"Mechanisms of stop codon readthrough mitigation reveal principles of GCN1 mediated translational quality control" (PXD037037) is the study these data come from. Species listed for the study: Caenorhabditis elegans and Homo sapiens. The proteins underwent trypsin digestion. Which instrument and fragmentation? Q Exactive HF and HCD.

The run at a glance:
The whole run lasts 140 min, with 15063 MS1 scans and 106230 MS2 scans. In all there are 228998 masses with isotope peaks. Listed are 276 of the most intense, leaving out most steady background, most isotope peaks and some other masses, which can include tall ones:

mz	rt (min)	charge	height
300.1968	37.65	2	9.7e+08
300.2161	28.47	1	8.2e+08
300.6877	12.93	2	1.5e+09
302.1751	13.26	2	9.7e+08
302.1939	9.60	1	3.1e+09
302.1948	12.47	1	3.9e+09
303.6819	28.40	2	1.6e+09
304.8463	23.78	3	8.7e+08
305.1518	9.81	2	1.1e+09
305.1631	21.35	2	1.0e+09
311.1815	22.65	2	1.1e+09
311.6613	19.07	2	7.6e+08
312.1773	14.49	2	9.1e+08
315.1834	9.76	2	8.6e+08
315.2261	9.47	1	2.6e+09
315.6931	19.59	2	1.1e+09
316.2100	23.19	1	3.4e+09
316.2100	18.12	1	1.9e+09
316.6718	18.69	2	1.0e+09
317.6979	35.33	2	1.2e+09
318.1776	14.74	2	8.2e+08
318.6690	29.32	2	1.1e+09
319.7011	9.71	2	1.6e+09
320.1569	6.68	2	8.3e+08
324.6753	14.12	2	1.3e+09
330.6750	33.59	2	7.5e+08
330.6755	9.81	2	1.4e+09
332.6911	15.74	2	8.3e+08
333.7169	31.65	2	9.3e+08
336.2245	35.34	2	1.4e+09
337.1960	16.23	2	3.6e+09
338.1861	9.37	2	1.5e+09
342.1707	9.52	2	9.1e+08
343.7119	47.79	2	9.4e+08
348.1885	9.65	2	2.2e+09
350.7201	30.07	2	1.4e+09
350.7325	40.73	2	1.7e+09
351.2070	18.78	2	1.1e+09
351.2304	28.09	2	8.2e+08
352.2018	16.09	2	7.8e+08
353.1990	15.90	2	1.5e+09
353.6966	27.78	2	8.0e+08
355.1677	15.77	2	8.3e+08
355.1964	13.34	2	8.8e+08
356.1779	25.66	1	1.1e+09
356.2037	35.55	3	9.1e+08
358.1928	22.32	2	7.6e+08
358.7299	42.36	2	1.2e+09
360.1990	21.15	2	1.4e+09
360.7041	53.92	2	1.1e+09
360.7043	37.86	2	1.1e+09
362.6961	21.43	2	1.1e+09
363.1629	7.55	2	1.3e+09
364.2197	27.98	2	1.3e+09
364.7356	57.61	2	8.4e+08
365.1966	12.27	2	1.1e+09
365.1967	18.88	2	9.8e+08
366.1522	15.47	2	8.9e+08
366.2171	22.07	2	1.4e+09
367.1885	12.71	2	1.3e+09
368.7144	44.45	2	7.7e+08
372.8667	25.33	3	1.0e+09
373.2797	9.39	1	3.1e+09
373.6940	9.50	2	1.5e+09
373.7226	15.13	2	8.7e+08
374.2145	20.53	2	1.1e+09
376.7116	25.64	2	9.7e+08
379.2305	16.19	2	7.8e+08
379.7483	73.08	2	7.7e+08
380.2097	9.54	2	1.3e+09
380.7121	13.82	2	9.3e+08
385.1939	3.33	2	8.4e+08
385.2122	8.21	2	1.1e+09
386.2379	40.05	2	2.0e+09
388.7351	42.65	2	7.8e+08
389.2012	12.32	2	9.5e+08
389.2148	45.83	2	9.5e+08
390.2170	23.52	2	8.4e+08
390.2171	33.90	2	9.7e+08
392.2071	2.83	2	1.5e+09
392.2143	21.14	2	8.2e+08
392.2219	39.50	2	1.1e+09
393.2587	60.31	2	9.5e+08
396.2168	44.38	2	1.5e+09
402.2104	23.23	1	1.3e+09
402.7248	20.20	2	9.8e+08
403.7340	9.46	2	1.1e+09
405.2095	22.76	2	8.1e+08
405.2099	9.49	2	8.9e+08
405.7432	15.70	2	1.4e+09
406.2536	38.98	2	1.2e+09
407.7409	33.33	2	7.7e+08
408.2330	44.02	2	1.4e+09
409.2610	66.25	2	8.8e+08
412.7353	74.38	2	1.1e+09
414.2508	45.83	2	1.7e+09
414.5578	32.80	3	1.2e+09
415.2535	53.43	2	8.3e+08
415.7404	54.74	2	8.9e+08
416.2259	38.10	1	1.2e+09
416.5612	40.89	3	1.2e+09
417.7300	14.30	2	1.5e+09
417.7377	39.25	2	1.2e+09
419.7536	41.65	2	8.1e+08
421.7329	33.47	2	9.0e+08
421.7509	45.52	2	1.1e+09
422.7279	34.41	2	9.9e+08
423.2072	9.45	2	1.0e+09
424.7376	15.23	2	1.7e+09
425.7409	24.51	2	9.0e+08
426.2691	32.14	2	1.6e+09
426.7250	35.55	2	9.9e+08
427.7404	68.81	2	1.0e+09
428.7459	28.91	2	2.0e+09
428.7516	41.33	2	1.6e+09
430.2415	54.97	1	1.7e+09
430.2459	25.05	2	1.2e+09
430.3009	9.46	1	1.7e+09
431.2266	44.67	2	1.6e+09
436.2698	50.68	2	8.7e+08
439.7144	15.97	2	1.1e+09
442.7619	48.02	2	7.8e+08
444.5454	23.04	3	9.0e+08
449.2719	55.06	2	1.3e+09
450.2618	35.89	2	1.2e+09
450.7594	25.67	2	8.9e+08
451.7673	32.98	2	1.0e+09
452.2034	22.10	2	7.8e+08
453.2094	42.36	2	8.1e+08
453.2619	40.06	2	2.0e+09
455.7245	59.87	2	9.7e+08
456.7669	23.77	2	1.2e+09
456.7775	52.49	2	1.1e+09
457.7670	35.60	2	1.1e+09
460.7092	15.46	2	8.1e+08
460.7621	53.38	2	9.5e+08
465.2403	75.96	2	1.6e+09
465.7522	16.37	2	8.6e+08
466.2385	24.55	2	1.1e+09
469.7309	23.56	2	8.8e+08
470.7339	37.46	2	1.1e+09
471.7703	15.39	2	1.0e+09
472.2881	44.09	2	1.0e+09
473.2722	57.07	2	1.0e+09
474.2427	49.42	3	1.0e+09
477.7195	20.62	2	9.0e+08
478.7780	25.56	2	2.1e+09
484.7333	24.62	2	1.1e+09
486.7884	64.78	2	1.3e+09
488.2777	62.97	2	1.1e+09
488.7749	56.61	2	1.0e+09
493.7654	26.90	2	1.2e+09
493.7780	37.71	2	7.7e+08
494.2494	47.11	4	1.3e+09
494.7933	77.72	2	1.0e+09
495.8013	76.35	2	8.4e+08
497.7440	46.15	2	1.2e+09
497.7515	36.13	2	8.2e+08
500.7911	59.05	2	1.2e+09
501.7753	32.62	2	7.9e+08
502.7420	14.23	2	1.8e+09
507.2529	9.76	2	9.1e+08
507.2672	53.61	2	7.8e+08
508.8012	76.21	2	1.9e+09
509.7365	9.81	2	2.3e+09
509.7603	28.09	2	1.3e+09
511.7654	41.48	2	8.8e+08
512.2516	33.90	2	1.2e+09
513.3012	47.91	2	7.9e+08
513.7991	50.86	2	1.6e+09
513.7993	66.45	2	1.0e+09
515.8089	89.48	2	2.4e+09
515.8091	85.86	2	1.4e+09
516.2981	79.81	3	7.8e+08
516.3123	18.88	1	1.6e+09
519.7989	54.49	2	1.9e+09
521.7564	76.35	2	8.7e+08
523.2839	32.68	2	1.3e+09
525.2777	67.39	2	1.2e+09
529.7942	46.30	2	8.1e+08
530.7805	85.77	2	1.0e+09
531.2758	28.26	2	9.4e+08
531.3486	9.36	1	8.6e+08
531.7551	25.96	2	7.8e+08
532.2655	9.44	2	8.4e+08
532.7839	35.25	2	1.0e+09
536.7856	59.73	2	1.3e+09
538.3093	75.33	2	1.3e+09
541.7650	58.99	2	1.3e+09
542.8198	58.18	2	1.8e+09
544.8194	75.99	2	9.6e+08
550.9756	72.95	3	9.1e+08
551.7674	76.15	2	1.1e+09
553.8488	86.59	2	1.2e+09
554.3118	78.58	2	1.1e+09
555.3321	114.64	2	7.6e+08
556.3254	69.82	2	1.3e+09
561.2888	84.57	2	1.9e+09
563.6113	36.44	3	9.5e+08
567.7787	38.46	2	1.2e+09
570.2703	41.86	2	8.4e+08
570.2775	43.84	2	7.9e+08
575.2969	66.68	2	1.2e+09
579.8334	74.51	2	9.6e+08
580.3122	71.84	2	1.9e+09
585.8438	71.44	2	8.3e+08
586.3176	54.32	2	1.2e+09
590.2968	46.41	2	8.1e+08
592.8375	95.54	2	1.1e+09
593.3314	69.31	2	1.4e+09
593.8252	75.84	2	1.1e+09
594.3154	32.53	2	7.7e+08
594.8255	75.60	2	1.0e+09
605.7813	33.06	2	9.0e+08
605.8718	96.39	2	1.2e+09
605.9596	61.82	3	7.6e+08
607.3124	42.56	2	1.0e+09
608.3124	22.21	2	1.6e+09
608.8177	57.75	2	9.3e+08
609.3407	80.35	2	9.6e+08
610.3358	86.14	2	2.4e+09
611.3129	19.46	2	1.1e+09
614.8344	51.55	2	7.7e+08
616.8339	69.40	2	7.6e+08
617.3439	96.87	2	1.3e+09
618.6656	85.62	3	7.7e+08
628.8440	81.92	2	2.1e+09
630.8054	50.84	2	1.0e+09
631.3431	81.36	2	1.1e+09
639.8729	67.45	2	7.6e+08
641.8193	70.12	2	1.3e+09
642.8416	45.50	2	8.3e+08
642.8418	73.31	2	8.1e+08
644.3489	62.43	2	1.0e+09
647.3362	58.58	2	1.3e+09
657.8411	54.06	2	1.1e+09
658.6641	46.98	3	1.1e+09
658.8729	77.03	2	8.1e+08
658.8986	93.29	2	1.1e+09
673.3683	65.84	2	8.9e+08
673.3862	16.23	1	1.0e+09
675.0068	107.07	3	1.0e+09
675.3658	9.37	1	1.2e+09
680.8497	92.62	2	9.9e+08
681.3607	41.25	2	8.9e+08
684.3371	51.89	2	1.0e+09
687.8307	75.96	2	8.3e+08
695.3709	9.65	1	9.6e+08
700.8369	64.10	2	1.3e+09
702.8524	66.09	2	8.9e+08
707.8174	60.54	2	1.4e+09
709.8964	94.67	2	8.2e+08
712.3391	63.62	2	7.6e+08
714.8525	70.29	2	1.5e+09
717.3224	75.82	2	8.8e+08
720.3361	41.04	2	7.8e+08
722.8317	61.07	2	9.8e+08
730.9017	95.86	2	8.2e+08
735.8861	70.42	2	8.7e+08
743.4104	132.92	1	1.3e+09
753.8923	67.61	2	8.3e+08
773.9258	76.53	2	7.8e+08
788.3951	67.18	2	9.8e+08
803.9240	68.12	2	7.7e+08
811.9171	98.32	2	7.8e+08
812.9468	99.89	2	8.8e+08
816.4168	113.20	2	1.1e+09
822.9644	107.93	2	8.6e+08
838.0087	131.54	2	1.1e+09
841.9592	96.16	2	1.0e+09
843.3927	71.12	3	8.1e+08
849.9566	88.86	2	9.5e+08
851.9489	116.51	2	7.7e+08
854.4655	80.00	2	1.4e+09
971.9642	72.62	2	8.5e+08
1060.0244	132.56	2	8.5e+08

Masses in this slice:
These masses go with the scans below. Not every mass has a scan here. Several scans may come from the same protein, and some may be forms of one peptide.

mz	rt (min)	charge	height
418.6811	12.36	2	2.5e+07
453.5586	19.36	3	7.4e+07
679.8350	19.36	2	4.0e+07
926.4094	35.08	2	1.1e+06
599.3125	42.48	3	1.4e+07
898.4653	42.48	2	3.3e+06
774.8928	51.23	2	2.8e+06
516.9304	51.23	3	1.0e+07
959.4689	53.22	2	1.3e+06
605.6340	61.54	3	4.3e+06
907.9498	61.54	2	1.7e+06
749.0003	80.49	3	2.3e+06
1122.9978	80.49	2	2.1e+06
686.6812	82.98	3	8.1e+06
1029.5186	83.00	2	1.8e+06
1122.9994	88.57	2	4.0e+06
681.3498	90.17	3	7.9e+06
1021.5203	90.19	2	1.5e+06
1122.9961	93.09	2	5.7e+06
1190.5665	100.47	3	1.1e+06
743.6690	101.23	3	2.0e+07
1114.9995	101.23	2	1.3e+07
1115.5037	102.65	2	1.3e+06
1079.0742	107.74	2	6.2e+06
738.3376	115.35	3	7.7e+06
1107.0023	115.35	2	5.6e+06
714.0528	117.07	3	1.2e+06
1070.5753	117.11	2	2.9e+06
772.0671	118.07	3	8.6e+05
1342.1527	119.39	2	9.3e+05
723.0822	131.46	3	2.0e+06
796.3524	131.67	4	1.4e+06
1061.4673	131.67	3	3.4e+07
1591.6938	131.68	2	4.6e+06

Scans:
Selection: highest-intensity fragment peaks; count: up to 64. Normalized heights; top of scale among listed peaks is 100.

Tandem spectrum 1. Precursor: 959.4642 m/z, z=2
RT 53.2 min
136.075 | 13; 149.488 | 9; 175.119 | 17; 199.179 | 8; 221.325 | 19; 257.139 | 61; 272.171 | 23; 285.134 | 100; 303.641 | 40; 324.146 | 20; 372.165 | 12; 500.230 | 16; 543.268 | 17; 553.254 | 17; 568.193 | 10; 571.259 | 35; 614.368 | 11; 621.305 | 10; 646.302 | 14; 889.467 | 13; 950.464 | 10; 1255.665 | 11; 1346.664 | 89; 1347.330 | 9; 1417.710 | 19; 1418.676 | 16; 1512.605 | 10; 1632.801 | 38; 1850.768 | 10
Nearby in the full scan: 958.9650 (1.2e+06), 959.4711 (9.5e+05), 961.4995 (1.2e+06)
Fragment assignments:
175.12	y(1)
257.14	a(2)
285.13	b(2)
372.17	b(3)
500.23	b(4)
543.27	a(5)
553.25	b(5)-18
571.26	b(5)
614.37	y(5)
889.47	y(8)
950.46	parent-17^2+
1346.66	y(12)
1417.71	y(13)
1632.80	y(15)
Best candidate: HFSQAPC[Carbamidomethyl]SLSTSPLQTR with an M+1 precursor
Probability: 0.90
Alternative assignments: none in contention

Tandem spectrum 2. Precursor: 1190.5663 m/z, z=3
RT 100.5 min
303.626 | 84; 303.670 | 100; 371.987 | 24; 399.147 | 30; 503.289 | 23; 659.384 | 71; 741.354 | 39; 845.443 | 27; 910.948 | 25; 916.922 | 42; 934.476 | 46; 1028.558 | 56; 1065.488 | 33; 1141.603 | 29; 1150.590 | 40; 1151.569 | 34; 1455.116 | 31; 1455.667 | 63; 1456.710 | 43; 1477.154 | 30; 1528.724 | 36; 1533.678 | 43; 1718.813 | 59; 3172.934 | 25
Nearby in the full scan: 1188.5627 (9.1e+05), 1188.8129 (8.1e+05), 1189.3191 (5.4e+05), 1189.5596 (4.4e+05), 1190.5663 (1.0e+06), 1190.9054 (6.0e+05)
Fragment assignments:
399.15	PGED internal
503.29	y(4)
659.38	y(6)
845.44	y(8)
916.92	b(16)-18^2+
1065.49	y(30)^3+
1150.59	y(11)
1455.67	b(27)^2+
1477.15	y(28)^2+
1533.68	b(29)^2+
1718.81	y(17)
Best candidate: VQFQIN[Deamidated]SHATEWSPSHPGEDAVASFADVGWVAK with an M+1 precursor
Probability: 0.40
Alternative assignments: VQFQINSHATEWSPSHPGEDAVASFADVGWVAK with an M+2 precursor, probability 0.20

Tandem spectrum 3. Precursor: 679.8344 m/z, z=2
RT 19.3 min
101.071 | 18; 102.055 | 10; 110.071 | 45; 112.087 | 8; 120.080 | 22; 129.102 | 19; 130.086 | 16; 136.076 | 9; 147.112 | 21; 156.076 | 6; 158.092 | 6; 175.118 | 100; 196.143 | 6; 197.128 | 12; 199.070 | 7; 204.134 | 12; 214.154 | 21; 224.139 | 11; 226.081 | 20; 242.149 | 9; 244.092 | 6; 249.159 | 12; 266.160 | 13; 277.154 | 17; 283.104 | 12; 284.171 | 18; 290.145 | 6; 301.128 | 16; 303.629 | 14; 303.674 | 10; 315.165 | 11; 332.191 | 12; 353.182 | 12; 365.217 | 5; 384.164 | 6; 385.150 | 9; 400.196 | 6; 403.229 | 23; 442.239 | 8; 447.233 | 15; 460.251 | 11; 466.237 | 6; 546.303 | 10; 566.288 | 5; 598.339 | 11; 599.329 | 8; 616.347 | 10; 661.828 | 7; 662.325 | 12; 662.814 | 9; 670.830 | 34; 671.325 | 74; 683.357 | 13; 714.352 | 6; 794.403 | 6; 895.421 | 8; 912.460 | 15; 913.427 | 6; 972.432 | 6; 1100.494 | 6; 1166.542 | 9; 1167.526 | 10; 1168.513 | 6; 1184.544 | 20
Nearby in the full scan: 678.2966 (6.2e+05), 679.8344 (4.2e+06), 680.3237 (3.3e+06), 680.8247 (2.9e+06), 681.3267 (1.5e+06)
Fragment assignments:
101.07	a(1)
102.06	Imm-E
112.09	Imm-R-17
158.09	y(1)-17
175.12	y(1)
214.15	a(2)
224.14	b(2)-18
242.15	b(2)
290.15	y(2)
353.18	b(3)-17
403.23	y(3)
442.24	y(4)-18
460.25	y(4)
598.34	y(5)-18
599.33	y(5)-17
616.35	y(5)
670.83	parent-18^2+
671.33	parent-17^2+
714.35	y(6)-17
972.43	y(8)-17
1100.49	y(9)-17
1166.54	b(10)-18
1167.53	b(10)-17
1184.54	b(10)
Best candidate: QLQEEDRGIDR
Probability: 0.99
Alternative assignments: none in contention

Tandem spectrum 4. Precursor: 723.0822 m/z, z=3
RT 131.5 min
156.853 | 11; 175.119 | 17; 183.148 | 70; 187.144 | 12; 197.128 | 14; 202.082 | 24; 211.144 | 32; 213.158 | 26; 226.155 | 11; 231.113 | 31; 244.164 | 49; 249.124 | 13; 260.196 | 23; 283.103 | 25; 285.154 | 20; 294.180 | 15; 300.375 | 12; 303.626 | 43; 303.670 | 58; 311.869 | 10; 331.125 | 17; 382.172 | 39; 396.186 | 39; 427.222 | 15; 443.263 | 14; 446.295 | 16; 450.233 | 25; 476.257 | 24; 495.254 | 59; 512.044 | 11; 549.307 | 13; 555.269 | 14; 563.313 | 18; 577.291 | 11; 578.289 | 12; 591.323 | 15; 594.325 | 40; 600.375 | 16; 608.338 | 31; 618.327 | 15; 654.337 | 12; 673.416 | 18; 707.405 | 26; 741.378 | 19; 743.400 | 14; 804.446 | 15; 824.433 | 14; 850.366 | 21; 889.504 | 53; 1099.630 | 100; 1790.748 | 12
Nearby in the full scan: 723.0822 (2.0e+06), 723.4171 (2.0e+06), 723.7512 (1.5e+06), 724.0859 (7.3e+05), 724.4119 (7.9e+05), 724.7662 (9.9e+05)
Fragment assignments:
260.20	y(2)
283.10	NGQ[Ammonia-loss] internal
285.15	b(3)
382.17	NGQ[Ammonia-loss]V internal
396.19	b(4)
446.30	y(4)
495.25	b(5)
608.34	b(6)
673.42	y(6)
707.41	b(7)
1099.63	y(10)
Best candidate: LNGQ[Ammonia-loss]VLVFTLPLTDQVSVIK
Probability: 0.60
Alternative assignments: LN[Ammonia-loss]GQVLVFTLPLTDQVSVIK, probability 0.10

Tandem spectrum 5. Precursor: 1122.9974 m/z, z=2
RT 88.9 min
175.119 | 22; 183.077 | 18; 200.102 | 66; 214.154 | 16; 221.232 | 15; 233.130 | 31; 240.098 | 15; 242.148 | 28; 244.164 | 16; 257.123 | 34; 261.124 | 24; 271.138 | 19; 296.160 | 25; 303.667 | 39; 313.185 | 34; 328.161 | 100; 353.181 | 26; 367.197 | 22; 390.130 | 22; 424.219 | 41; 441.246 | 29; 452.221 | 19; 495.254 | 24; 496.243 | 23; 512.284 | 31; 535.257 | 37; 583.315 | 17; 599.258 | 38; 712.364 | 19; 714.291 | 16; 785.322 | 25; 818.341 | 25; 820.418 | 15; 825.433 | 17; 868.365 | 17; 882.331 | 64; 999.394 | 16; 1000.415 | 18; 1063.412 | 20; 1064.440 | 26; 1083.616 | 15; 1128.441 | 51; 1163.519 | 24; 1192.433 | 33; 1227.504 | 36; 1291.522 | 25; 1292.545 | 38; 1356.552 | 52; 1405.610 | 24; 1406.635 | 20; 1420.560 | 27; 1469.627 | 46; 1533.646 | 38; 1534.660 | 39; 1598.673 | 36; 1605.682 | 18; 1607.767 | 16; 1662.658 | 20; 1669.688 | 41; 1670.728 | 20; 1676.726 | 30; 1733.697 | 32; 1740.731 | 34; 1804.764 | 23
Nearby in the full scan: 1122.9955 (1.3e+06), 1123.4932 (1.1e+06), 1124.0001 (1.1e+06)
Fragment assignments:
175.12	y(1)
183.08	b(2)-17
200.10	b(2)
313.19	QLA internal
328.16	b(3)
424.22	b(4)-17
441.25	b(4)
452.22	y(3)
495.25	b(5)-17
512.28	b(5)
583.32	b(6)
599.26	y(4)
712.36	b(7)
714.29	y(5)
785.32	y(6)
825.43	b(8)
999.39	y(8)-64
1063.41	y(8)
1128.44	y(9)-64
1192.43	y(9)
1227.50	y(10)-64
1291.52	y(10)
1356.55	y(11)-64
1420.56	y(11)
1533.65	y(12)
1534.66	y(12) iso1
1598.67	y(13)-64
1662.66	y(13)
1733.70	y(14)
1804.76	y(15)
Best candidate: AQQLAAELEVEM[Oxidation]MADM[Oxidation]YNR
Probability: 0.50
Alternative assignments: AQQLAAELEVEMM[Oxidation]ADM[Oxidation]YNR, probability 0.45

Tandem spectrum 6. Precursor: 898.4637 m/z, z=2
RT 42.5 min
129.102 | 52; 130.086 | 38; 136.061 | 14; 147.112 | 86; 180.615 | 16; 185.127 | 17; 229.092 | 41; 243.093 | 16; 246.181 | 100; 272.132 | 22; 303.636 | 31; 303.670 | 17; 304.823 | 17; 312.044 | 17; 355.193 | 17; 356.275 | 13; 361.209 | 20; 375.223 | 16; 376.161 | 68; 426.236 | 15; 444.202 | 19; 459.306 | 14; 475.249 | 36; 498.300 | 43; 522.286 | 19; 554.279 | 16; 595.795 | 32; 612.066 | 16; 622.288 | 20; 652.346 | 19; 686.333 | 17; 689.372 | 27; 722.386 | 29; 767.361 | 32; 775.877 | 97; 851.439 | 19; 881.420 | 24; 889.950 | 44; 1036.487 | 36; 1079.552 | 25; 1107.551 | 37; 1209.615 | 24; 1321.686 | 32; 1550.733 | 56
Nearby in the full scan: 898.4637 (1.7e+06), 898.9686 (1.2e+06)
Fragment assignments:
129.10	y(1)-18
130.09	y(1)-17
147.11	y(1)
246.18	y(2)
272.13	b(2)
361.21	y(3)
475.25	y(4)
498.30	b(4)
554.28	b(10)^2+
595.80	b(11)-18^2+
652.35	b(12)-18^2+
689.37	y(6)
722.39	b(6)
767.36	b(14)-17^2+
775.88	b(14)^2+
851.44	b(7)
889.95	parent-17^2+
1079.55	a(10)
1107.55	b(10)
1321.69	b(12)
1550.73	b(14)
Best candidate: RDLLSHENAATLNDVK
Probability: 0.99
Alternative assignments: none in contention

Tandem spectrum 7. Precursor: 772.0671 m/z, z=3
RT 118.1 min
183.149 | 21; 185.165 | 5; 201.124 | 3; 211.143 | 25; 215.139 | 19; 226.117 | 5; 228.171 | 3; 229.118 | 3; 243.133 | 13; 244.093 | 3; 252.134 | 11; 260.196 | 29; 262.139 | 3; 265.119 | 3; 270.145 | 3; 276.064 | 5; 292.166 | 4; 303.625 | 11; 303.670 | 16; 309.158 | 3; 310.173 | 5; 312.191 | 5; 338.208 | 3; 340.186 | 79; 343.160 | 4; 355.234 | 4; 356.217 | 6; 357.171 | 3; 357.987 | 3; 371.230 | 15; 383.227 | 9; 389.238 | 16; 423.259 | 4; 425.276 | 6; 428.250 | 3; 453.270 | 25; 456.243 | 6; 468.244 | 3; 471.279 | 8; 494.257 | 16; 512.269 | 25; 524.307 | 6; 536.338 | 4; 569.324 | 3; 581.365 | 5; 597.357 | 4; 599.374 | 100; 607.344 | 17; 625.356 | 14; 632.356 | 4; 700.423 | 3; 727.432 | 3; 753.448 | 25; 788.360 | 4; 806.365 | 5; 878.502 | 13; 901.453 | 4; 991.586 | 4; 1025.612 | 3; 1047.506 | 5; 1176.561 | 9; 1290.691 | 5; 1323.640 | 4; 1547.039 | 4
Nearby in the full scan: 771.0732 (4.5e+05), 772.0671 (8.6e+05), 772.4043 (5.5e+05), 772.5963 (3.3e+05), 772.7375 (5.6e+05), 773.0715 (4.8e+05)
Fragment assignments:
265.12	a(2)
292.17	y(2)-18
310.17	y(2)
423.26	y(3)
536.34	y(4)
625.36	y(11)-18^2+
788.36	b(6)-18
806.37	b(6)
878.50	y(8)
901.45	b(7)-18
991.59	y(9)
1047.51	b(8)
1176.56	b(9)
1323.64	b(10)
Best candidate: EYLREDLQEFLGGEVLLYK
Probability: 0.90
Alternative assignments: none in contention

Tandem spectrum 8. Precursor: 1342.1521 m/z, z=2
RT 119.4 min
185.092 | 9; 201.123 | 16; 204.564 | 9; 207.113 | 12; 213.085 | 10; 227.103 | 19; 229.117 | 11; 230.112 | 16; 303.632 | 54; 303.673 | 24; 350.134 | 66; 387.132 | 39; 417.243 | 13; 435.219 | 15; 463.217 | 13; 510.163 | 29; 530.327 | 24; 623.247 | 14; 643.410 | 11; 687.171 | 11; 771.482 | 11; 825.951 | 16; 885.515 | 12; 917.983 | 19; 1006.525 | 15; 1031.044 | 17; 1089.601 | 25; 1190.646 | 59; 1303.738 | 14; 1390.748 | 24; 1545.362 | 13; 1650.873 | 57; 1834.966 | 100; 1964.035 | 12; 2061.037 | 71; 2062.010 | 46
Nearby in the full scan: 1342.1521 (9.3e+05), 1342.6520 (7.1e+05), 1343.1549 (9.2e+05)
Fragment assignments:
185.09	PS internal
201.12	SI internal
207.11	a(2)
227.10	PE internal
229.12	DI internal
350.13	b(3)
387.13	C[Carbamidomethyl]PE internal
417.24	y(3)
435.22	a(4)
463.22	b(4)
530.33	y(4)
623.25	b(5)
643.41	y(5)
771.48	y(6)
825.95	y(14)^2+
885.52	y(7)
917.98	y(16)^2+
1031.04	y(18)^2+
1089.60	y(9)
1190.65	y(10)
1303.74	y(11)
1390.75	y(12)
1650.87	y(14)
1834.97	y(16)
1964.04	y(17)
2061.04	y(18)
Best candidate: YADIC[Carbamidomethyl]PEPSPYSITGFNQILLER
Probability: 0.99
Alternative assignments: none in contention

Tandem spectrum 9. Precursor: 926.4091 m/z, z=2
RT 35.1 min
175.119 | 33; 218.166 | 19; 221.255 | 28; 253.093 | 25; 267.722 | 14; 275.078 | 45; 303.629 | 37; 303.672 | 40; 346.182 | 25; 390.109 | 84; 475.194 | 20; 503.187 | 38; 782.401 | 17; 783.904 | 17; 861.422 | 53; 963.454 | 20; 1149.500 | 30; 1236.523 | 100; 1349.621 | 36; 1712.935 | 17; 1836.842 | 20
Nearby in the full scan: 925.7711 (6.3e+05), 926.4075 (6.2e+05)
Fragment assignments:
175.12	y(1)
275.08	b(2)
390.11	b(3)
475.19	a(4)
503.19	b(4)
963.45	y(8)
1149.50	y(10)
1236.52	y(11)
1349.62	y(12)
Best candidate: NC[Carbamidomethyl]DLISGEQSSEQTQR
Probability: 0.90
Alternative assignments: none in contention

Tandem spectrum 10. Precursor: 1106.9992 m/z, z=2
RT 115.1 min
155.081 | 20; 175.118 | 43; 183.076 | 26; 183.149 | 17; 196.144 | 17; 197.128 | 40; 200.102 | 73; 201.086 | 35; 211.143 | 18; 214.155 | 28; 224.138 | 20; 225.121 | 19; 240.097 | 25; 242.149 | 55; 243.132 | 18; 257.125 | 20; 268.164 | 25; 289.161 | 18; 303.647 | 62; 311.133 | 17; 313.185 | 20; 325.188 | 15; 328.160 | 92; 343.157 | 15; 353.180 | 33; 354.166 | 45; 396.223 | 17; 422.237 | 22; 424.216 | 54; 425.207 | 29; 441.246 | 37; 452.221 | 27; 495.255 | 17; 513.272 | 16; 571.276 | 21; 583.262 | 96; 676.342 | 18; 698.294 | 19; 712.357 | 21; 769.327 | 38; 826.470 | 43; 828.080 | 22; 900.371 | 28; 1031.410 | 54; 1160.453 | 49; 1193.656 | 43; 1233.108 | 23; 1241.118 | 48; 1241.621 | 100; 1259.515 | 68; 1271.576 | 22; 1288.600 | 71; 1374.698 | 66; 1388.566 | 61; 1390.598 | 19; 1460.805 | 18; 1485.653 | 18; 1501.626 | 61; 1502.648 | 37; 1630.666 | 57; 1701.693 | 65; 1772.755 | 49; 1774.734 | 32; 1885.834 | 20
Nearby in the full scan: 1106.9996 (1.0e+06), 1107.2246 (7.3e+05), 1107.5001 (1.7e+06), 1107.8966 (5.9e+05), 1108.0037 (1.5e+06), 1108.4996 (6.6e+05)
Fragment assignments:
175.12	y(1)
183.08	b(2)-17
200.10	b(2)
201.09	AE internal
214.16	QL-28 internal
225.12	EL-18 internal
242.15	QL internal
243.13	EL internal
257.13	QQ internal
289.16	y(2)
311.13	b(3)-17
313.19	QLA internal
328.16	b(3)
424.22	b(4)-17
441.25	b(4)
452.22	y(3)
495.26	b(5)-17
583.26	y(4)
698.29	y(5)
712.36	b(7)
769.33	y(6)
900.37	y(7)
1031.41	y(8)
1160.45	y(9)
1259.52	y(10)
1388.57	y(11)
1501.63	y(12)
1630.67	y(13)
1772.76	y(15)
1885.83	y(16)
Best candidate: AQQLAAELEVEMMADMYNR
Probability: 0.99
Alternative assignments: none in contention

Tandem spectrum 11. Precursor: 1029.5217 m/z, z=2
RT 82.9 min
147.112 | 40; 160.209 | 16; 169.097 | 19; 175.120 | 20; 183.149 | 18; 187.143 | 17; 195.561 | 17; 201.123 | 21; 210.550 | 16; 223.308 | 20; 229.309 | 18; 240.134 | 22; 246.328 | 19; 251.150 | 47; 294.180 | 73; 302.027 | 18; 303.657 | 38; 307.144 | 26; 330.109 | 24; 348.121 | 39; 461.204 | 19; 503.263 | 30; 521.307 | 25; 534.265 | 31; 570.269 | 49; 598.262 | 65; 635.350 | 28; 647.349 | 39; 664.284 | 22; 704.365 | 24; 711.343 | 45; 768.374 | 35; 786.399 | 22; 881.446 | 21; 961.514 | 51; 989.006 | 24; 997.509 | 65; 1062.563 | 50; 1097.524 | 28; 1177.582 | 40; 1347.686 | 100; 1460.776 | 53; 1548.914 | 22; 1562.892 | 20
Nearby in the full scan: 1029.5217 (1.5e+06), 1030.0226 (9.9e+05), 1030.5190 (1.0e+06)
Fragment assignments:
147.11	y(1)
251.15	LH internal
294.18	y(2)
330.11	b(3)-18
348.12	b(3)
461.20	b(4)
521.31	y(4)
534.27	b(5)-64
570.27	a(5)
598.26	b(5)
635.35	y(5)
647.35	b(6)-64
711.34	b(6)
768.37	b(7)
881.45	b(8)
961.51	y(8)
1062.56	y(9)
1097.52	b(10)
1177.58	y(10)
1347.69	y(12)
1460.78	y(13)
Best candidate: EAM[Oxidation]LHLGIDTPTQNNIFK
Probability: 0.99
Alternative assignments: none in contention

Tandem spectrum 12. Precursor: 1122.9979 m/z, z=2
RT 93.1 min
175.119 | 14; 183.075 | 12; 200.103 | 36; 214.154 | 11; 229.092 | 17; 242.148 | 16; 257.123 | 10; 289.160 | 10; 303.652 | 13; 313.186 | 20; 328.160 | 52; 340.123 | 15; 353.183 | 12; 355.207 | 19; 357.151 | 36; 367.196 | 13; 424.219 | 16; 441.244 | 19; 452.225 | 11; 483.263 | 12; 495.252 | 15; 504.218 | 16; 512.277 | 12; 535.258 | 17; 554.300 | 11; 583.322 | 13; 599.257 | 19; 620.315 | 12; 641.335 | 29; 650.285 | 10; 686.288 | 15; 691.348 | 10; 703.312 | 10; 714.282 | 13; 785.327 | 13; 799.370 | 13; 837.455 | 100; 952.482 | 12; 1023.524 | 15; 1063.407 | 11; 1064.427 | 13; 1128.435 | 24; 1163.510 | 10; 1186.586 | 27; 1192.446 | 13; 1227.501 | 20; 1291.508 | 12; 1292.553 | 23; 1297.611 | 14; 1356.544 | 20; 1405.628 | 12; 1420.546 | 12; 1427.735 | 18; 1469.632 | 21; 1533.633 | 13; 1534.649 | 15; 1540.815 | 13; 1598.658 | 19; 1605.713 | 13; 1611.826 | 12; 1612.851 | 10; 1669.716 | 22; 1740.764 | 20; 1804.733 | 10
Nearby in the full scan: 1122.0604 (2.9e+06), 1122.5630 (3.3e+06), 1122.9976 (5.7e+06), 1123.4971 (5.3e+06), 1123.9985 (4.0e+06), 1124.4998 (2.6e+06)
Against scan 10, the neutral mass is about 32.00 Da heavier. The peaks in common include that scan's b(2), b(3), b(4), y(1), y(2) and y(3). Shifted by that mass: that scan's y(8) to 1063.41, y(9) to 1192.45, y(10) to 1291.51, y(11) to 1420.55, y(12) to 1533.63.
Fragment assignments:
175.12	y(1)
183.08	b(2)-17
200.10	b(2)
289.16	y(2)
313.19	QLA internal
328.16	b(3)
424.22	b(4)-17
441.24	b(4)
452.23	y(3)
495.25	b(5)-17
512.28	b(5)
535.26	y(4)-64
583.32	b(6)
599.26	y(4)
650.29	y(5)-64
714.28	y(5)
785.33	y(6)
1063.41	y(8)
1128.44	y(9)-64
1192.45	y(9)
1227.50	y(10)-64
1291.51	y(10)
1356.54	y(11)-64
1420.55	y(11)
1469.63	y(12)-64
1533.63	y(12)
1534.65	y(12) iso1
1669.72	y(14)-64
1804.73	y(15)
Best candidate: AQQLAAELEVEM[Oxidation]MADM[Oxidation]YNR
Probability: 0.50
Alternative assignments: AQQLAAELEVEMM[Oxidation]ADM[Oxidation]YNR, probability 0.45

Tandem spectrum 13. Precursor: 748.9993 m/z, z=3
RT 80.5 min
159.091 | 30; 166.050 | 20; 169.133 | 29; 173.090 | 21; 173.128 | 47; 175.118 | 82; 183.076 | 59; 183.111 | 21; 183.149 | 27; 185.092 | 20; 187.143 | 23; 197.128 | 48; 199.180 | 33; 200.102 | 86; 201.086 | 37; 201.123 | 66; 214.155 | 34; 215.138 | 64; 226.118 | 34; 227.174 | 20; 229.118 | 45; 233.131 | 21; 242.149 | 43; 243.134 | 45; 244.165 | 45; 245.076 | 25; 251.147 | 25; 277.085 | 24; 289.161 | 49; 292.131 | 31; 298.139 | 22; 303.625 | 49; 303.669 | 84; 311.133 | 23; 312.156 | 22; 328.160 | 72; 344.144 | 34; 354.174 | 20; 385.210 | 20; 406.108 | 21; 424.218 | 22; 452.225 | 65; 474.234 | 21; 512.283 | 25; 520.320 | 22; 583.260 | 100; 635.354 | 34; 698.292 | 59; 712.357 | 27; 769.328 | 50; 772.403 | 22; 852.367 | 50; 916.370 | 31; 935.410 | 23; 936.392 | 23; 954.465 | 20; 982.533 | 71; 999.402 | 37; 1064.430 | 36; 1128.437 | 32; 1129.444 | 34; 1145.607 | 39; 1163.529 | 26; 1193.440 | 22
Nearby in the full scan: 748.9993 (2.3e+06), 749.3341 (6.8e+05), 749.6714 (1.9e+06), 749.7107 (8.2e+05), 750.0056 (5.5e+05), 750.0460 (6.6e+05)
Relative to scan 10, the neutral mass is about 31.99 Da heavier. The peaks in common include scan 10's b(3), b(7), y(1), y(2), y(3), y(4), y(5) and y(6).
Fragment assignments:
175.12	y(1)
183.08	b(2)-17
200.10	b(2)
289.16	y(2)
292.13	y(4)^2+
311.13	b(3)-17
328.16	b(3)
385.21	LAAE internal
424.22	b(4)-17
452.23	y(3)
512.28	b(5)
583.26	y(4)
698.29	y(5)
712.36	b(7)
769.33	y(6)
852.37	y(7)-64
916.37	y(7)
999.40	y(8)-64
1128.44	y(9)-64
1129.44	y(9)-64 iso1
Best candidate: AQQLAAELEVEM[Oxidation]M[Oxidation]ADMYNR
Probability: 0.99
Alternative assignments: none in contention

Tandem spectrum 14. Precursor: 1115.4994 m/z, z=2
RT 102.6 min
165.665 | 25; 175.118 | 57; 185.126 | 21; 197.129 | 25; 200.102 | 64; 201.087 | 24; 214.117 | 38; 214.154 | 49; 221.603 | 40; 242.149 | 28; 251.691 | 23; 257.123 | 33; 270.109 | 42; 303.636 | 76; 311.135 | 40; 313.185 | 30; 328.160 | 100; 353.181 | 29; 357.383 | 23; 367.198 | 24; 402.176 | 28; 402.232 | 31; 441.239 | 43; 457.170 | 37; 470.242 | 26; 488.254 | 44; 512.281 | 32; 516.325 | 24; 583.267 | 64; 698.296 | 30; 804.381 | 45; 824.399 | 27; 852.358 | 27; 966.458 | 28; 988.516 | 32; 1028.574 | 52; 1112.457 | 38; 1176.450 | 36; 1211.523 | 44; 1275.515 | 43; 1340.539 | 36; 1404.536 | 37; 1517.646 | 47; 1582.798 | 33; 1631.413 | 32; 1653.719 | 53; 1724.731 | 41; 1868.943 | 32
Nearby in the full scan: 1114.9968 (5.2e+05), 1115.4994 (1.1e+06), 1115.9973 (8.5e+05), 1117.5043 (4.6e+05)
Fragment assignments:
175.12	y(1)
200.10	b(2)
311.14	b(3)-17
313.19	QLA internal
328.16	b(3)
441.24	b(4)
512.28	b(5)
583.27	y(4)
698.30	y(5)
1176.45	y(9)
1211.52	y(10)-64
1275.52	y(10)
1404.54	y(11)
1517.65	y(12)
1653.72	y(14)-64
Best candidate: AQQLAAELEVEM[Oxidation]MADMYNR with an M+1 precursor
Probability: 0.50
Alternative assignments: AQQLAAELEVEMM[Oxidation]ADMYNR with an M+1 precursor, probability 0.45

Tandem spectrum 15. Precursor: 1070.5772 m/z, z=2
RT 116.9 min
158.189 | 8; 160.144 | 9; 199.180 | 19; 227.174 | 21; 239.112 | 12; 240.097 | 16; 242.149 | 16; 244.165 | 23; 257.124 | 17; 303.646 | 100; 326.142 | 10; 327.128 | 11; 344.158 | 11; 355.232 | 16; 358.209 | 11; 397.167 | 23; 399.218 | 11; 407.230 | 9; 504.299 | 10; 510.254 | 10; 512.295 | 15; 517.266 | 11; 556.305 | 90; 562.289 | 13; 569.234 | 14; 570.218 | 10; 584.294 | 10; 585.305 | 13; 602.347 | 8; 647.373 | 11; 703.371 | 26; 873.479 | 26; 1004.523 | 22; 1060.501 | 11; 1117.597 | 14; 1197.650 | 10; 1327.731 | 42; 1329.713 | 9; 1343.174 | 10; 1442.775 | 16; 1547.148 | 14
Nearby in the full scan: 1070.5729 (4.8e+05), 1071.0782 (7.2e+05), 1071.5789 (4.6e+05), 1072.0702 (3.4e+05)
Fragment assignments:
199.18	a(2)
227.17	b(2)
242.15	LQ internal
244.17	y(2)
257.12	QQ internal
355.23	b(3)
358.21	y(3)
556.31	y(5)
703.37	y(6)
873.48	y(8)
1004.52	y(9)
1117.60	y(10)
1327.73	y(12)
1442.78	y(13)
Best candidate: LLQQSQDPLLMGLFPTNPK
Probability: 0.99
Alternative assignments: none in contention

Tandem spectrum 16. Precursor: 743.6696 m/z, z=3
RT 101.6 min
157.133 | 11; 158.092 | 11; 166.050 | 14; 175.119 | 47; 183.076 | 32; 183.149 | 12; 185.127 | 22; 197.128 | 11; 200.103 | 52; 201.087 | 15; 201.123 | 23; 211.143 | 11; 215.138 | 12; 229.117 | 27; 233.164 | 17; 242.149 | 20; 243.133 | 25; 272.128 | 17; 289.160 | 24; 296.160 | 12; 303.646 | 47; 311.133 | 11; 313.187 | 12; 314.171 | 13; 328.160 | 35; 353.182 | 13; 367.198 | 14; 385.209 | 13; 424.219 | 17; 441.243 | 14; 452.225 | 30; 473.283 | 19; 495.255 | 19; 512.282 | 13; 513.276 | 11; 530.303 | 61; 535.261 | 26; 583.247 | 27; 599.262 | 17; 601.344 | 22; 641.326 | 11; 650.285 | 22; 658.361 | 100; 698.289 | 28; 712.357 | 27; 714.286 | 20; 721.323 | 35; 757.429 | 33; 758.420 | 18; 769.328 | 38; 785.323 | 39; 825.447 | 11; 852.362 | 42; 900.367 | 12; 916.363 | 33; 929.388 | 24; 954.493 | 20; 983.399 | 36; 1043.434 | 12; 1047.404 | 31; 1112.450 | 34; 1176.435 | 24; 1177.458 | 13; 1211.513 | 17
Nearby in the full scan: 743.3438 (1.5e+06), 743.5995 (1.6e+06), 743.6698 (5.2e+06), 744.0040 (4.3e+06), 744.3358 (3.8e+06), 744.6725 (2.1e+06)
Relative to scan 13, this peptide measures about 15.99 Da lighter. The peaks in common include scan 13's b(2), b(3), b(5), b(7), y(1), y(2), y(3) and y(7).
Fragment assignments:
158.09	y(1)-17
175.12	y(1)
183.08	b(2)-17
200.10	b(2)
289.16	y(2)
296.16	AEL-18 internal
311.13	b(3)-17
313.19	QLA internal
314.17	AEL internal
328.16	b(3)
385.21	LAAE internal
424.22	b(4)-17
441.24	b(4)
452.23	y(3)
495.26	b(5)-17
512.28	b(5)
535.26	y(4)-64
599.26	y(4)
650.29	y(5)-64
712.36	b(7)
714.29	y(5)
721.32	y(6)-64
785.32	y(6)
825.45	b(8)
852.36	y(7)-64
916.36	y(7)
954.49	b(9)
983.40	y(8)-64
1047.40	y(8)
1112.45	y(9)-64
1176.44	y(9)
1211.51	y(10)-64
Best candidate: AQQLAAELEVEMMADM[Oxidation]YNR
Probability: 0.95
Alternative assignments: none in contention

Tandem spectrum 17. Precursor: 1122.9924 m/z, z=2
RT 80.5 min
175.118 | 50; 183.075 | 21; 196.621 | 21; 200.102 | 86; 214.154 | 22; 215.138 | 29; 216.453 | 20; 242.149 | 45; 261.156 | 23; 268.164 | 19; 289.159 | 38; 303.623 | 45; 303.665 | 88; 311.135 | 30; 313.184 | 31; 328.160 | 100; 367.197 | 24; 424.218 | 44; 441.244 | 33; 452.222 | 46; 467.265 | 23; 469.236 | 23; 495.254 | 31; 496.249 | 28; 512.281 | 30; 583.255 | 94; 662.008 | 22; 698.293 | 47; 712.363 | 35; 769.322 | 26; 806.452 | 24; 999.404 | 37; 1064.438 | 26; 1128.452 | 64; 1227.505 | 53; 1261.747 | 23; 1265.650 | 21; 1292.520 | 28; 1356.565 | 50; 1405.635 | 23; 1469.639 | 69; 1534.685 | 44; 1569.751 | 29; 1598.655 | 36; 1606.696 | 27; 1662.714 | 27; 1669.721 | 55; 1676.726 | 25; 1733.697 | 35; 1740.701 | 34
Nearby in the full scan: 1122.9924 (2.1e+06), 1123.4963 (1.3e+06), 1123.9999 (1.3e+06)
Same neutral mass as scan 13, at another charge and at about the same time. Recurring here: scan 13's b(5), b(7), y(1), y(2), y(3), y(4), y(5) and y(6).
Fragment assignments:
175.12	y(1)
183.08	b(2)-17
200.10	b(2)
214.15	QL-28 internal
242.15	QL internal
289.16	y(2)
311.14	b(3)-17
313.18	QLA internal
328.16	b(3)
424.22	b(4)-17
441.24	b(4)
452.22	y(3)
495.25	b(5)-17
512.28	b(5)
583.26	y(4)
698.29	y(5)
712.36	b(7)
769.32	y(6)
1227.51	y(10)-64
1469.64	y(12)-64
1662.71	b(15)
1669.72	y(14)-64
1733.70	y(14)
Best candidate: AQQLAAELEVEM[Oxidation]M[Oxidation]ADMYNR
Probability: 0.99
Alternative assignments: none in contention

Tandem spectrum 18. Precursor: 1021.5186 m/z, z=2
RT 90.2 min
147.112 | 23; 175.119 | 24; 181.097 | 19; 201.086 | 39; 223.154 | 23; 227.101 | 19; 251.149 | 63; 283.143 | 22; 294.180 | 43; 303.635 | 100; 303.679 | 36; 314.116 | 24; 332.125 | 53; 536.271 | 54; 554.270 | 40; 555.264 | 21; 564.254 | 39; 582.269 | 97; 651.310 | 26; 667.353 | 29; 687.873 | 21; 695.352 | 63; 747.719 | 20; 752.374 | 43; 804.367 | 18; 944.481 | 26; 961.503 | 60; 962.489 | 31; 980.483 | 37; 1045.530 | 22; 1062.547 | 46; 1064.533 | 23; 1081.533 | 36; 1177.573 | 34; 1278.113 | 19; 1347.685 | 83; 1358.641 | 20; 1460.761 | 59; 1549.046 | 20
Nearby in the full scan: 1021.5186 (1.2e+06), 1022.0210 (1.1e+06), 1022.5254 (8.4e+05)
Compared with scan 11, this peptide measures about 16.01 Da lighter. The peaks in common include that scan's y(1), y(2), y(8), y(9), y(10), y(12) and y(13). Moved by the same mass: that scan's b(5) to 582.27, b(6) to 695.35, b(7) to 752.37, b(10) to 1081.53.
Fragment assignments:
147.11	y(1)
201.09	b(2)
223.15	LH-28 internal
251.15	LH internal
294.18	y(2)
314.12	b(3)-18
332.13	b(3)
554.27	a(5)
564.25	b(5)-18
582.27	b(5)
667.35	a(6)
695.35	b(6)
752.37	b(7)
944.48	y(8)-17
961.50	y(8)
980.48	b(9)
1045.53	y(9)-17
1062.55	y(9)
1081.53	b(10)
1177.57	y(10)
1347.69	y(12)
1460.76	y(13)
Best candidate: EAMLHLGIDTPTQNNIFK
Probability: 0.99
Alternative assignments: none in contention

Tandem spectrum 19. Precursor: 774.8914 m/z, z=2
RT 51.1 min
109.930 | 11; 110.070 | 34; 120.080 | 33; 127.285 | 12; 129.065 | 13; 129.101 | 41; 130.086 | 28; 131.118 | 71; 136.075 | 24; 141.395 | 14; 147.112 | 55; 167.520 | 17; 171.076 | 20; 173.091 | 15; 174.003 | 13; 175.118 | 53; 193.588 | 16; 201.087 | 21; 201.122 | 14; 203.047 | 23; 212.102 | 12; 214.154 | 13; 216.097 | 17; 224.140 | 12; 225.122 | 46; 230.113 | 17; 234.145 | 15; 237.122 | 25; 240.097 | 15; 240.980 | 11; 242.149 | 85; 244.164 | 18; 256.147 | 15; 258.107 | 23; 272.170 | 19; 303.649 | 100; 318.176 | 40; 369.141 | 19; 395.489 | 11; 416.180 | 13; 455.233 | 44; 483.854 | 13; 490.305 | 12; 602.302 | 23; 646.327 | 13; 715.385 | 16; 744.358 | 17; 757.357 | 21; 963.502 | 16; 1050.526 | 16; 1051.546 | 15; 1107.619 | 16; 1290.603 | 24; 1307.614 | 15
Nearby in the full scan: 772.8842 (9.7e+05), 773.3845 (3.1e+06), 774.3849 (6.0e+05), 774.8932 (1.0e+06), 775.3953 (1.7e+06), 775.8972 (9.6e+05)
Fragment assignments:
110.07	Imm-H
120.08	Imm-F
129.10	y(1)-18
130.09	y(1)-17
147.11	y(1)
214.15	a(2)
224.14	b(2)-18
225.12	b(2)-17
242.15	b(2)
318.18	y(3)
455.23	y(4)
602.30	y(5)
715.39	y(6)
963.50	y(8)
1050.53	y(9)
1290.60	y(11)-17
Best candidate: LQQESTFLFHGNK
Probability: 0.99
Alternative assignments: none in contention

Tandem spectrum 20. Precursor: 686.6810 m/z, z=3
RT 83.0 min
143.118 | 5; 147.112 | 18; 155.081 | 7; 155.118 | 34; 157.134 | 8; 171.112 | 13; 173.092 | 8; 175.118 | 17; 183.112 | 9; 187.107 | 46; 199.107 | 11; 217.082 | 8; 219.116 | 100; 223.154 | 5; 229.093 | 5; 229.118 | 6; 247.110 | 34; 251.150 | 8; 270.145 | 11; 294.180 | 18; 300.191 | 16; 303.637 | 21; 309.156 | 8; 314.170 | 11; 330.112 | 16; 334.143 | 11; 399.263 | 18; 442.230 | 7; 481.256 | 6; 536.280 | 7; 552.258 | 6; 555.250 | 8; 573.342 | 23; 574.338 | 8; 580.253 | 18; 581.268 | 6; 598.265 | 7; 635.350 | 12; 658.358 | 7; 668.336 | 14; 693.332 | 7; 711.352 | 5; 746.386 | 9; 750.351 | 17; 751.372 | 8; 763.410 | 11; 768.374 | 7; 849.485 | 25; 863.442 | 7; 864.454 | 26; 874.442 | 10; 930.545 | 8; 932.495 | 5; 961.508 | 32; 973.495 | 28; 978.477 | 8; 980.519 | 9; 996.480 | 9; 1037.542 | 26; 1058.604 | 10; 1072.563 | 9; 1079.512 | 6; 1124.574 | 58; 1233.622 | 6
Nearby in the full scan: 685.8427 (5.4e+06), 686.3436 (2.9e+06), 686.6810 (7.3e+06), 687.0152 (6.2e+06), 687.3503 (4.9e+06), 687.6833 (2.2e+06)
The same neutral mass as scan 11, in a different charge state and at about the same time. Recurring here: that scan's b(5), b(6), b(7), y(1), y(2), y(5) and y(8).
Fragment assignments:
147.11	y(1)
173.09	a(2)
294.18	y(2)
330.11	b(3)-18
481.26	y(8)^2+
555.25	PTQNN internal
580.25	b(5)-18
598.27	b(5)
635.35	y(5)
668.34	PTQNNI internal
693.33	b(6)-18
711.35	b(6)
746.39	y(6)-17
750.35	b(7)-18
763.41	y(6)
768.37	b(7)
863.44	b(8)-18
864.45	y(7)
961.51	y(8)
978.48	b(9)-18
996.48	b(9)
1079.51	b(10)-18
Best candidate: EAM[Oxidation]LHLGIDTPTQNNIFK
Probability: 0.99
Alternative assignments: none in contention

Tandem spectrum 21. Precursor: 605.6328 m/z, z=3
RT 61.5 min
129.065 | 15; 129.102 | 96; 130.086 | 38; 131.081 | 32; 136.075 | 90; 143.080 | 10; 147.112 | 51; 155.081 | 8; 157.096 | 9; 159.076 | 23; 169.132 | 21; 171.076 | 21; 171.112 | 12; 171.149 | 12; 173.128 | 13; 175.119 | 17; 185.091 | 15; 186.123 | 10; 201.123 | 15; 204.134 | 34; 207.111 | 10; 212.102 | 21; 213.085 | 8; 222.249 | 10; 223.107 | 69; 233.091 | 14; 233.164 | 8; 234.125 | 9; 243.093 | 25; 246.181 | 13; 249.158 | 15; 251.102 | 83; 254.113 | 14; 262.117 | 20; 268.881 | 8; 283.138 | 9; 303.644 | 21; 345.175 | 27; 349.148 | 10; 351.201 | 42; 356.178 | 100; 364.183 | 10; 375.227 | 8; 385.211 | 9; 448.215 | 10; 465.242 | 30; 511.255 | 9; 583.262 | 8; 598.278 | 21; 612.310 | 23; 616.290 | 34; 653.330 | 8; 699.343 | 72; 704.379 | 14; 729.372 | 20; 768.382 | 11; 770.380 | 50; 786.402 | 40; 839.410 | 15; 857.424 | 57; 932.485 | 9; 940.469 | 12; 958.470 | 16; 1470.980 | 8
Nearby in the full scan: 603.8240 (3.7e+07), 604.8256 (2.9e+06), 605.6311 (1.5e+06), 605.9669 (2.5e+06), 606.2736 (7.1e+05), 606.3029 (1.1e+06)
Fragment assignments:
129.10	y(1)-18
130.09	y(1)-17
147.11	y(1)
186.12	y(2)-18
204.13	y(2)
345.18	b(3)
349.15	SFN internal
351.20	y(3)
448.22	y(4)-17
465.24	y(4)
511.26	b(5)-18
598.28	b(6)-18
612.31	y(5)
616.29	b(6)
699.34	y(6)
729.37	b(7)
768.38	b(8)-18
770.38	y(7)
786.40	b(8)
839.41	b(9)-18
857.42	b(9)
940.47	b(10)-18
958.47	b(10)
Best candidate: KTDPSSLGATSASFNFGK
Probability: 0.99
Alternative assignments: none in contention

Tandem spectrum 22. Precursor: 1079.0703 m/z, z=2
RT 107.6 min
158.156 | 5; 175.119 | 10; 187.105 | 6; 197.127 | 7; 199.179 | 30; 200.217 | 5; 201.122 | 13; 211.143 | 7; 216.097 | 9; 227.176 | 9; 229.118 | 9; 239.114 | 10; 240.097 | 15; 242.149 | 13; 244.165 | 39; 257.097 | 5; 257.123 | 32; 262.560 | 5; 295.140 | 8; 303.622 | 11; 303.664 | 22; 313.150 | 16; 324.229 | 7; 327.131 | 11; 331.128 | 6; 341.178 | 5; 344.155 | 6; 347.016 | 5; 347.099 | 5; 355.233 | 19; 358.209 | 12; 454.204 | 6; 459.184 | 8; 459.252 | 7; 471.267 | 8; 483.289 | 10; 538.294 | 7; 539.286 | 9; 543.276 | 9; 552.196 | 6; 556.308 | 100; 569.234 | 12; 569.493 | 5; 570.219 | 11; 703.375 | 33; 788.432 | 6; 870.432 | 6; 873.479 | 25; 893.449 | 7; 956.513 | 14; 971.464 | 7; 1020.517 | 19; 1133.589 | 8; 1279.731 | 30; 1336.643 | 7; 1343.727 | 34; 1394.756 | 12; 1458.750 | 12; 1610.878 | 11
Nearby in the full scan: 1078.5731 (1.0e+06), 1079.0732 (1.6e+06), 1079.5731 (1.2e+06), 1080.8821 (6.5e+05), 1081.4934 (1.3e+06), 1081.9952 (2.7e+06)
Fragment assignments:
199.18	a(2)
211.14	PL internal
216.10	QS internal
227.18	b(2)
242.15	LQ internal
244.17	y(2)
257.12	QQ internal
295.14	PTN-18 internal
313.15	PTN internal
324.23	PLL internal
341.18	y(3)-17
344.16	QQS internal
355.23	b(3)
358.21	y(3)
459.18	QSQD internal
459.25	y(4)
483.29	b(4)
538.29	y(5)-18
539.29	y(5)-17
556.31	y(5)
703.38	y(6)
873.48	y(8)
893.45	b(8)-17
956.51	y(9)-64
1020.52	y(9)
1133.59	y(10)
1279.73	y(12)-64
1343.73	y(12)
1394.76	y(13)-64
1458.75	y(13)
Best candidate: LLQQSQDPLLM[Oxidation]GLFPTNPK with an M+1 precursor
Probability: 0.98
Alternative assignments: none in contention

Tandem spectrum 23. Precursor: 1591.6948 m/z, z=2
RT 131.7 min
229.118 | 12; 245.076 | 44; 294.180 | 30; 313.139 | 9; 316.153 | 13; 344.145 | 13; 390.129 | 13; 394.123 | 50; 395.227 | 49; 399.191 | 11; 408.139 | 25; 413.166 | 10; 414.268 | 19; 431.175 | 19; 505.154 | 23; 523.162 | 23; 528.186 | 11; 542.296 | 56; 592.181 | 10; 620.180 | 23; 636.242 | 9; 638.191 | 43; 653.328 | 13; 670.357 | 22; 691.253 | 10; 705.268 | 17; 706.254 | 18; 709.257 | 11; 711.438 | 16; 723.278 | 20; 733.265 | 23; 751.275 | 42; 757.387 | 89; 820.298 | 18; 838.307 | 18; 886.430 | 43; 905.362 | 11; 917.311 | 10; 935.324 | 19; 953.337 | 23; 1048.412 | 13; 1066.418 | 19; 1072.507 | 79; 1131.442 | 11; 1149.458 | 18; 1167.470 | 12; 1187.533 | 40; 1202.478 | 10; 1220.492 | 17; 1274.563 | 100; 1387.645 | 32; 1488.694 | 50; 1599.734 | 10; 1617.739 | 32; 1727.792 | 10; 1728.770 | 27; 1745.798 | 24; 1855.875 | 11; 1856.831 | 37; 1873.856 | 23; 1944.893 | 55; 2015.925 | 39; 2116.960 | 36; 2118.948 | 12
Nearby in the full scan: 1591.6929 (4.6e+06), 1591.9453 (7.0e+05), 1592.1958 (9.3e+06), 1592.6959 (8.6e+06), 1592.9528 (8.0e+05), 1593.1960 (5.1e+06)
Fragment assignments:
229.12	DL internal
245.08	b(2)
294.18	y(2)
344.15	DDL internal
390.13	b(3)-18
394.12	YDD internal
395.23	y(3)
408.14	b(3)
431.18	DDLS internal
505.15	b(4)-18
523.16	b(4)
542.30	y(4)
620.18	b(5)-18
638.19	b(5)
653.33	y(5)-17
670.36	y(5)
723.28	a(6)
733.27	b(6)-18
751.28	b(6)
757.39	y(6)
820.30	b(7)-18
838.31	b(7)
886.43	y(7)
935.32	b(8)-18
953.34	b(8)
1048.41	b(9)-18
1066.42	b(9)
1072.51	y(8)
1149.46	b(10)-18
1167.47	b(10)
1187.53	y(9)
1220.49	b(11)-18
1274.56	y(10)
1387.65	y(11)
1488.69	y(12)
1599.73	y(13)-18
1617.74	y(13)
1727.79	y(14)-18
1728.77	y(14)-17
1745.80	y(14)
1856.83	y(15)-17
1873.86	y(15)
1944.89	y(16)
2015.93	y(17)
2116.96	y(18)
Best candidate: DEYDDLSDLTAAQQETLSDWESQFTFK
Probability: 0.99
Alternative assignments: none in contention

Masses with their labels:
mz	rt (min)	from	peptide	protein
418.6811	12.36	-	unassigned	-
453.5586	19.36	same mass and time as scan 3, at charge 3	QLQEEDRGIDR	MCU
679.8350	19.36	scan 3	QLQEEDRGIDR	MCU
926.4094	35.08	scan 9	NC[Carbamidomethyl]DLISGEQSSEQTQR	ZNF770
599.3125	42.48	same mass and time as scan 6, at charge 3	RDLLSHENAATLNDVK	MCU
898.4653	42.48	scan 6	RDLLSHENAATLNDVK	MCU
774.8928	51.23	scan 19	LQQESTFLFHGNK	NUP50
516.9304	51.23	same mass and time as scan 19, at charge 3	LQQESTFLFHGNK	NUP50
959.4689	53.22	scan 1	HFSQAPC[Carbamidomethyl]SLSTSPLQTR with an M+1 precursor	MYO19
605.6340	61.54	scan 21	KTDPSSLGATSASFNFGK	NUP50
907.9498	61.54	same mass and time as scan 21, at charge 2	KTDPSSLGATSASFNFGK	NUP50
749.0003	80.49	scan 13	AQQLAAELEVEM[Oxidation]M[Oxidation]ADMYNR	TIMM10
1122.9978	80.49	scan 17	AQQLAAELEVEM[Oxidation]M[Oxidation]ADMYNR	TIMM10
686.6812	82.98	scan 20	EAM[Oxidation]LHLGIDTPTQNNIFK	MYO19
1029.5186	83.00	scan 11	EAM[Oxidation]LHLGIDTPTQNNIFK	MYO19
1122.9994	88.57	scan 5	AQQLAAELEVEM[Oxidation]MADM[Oxidation]YNR (site uncertain)	TIMM10
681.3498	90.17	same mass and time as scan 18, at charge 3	EAMLHLGIDTPTQNNIFK	MYO19
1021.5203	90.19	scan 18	EAMLHLGIDTPTQNNIFK	MYO19
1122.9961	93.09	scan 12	AQQLAAELEVEM[Oxidation]MADM[Oxidation]YNR (site uncertain)	TIMM10
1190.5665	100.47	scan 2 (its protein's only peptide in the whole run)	VQFQIN[Deamidated]SHATEWSPSHPGEDAVASFADVGWVAK with an M+1 precursor (only a guess)	MTFR1, if the peptide is right (rests on one peptide)
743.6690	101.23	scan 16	AQQLAAELEVEMMADM[Oxidation]YNR	TIMM10
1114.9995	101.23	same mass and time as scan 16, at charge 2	AQQLAAELEVEMMADM[Oxidation]YNR	TIMM10
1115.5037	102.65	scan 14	AQQLAAELEVEM[Oxidation]MADMYNR with an M+1 precursor (site uncertain)	TIMM10
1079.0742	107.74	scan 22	LLQQSQDPLLM[Oxidation]GLFPTNPK with an M+1 precursor	MYO19
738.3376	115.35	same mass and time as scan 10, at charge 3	AQQLAAELEVEMMADMYNR	TIMM10
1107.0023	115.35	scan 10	AQQLAAELEVEMMADMYNR	TIMM10
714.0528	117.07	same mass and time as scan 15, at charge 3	LLQQSQDPLLMGLFPTNPK	MYO19
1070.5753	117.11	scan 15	LLQQSQDPLLMGLFPTNPK	MYO19
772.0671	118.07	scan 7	EYLREDLQEFLGGEVLLYK	MYO19
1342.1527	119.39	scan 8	YADIC[Carbamidomethyl]PEPSPYSITGFNQILLER	MYO19
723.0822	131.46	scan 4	LNGQ[Ammonia-loss]VLVFTLPLTDQVSVIK (uncertain)	SF3A1, if the peptide is right
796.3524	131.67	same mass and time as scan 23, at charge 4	DEYDDLSDLTAAQQETLSDWESQFTFK	PGRMC1
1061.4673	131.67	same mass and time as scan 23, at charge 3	DEYDDLSDLTAAQQETLSDWESQFTFK	PGRMC1
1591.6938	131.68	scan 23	DEYDDLSDLTAAQQETLSDWESQFTFK	PGRMC1

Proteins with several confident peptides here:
- Scans 1, 7, 8, 11, 15, 18, 20 and 22: 5 peptides of Unconventional myosin-XIX (MYO19, Q96H55, Homo sapiens). These scans cover residues 18-36, 281-298, 558-576, 839-855 and 933-955 of its 970 residues.
- Scans 3 and 6: 2 peptides of Calcium uniporter protein, mitochondrial (MCU, Q8NE86, Homo sapiens). These scans cover residues 114-124 and 165-180 of its 351 residues.
- Scans 19 and 21: 2 peptides of Nuclear pore complex protein Nup50 (NUP50, Q9UKX7, Homo sapiens). These scans cover residues 230-242 and 258-275 of its 468 residues.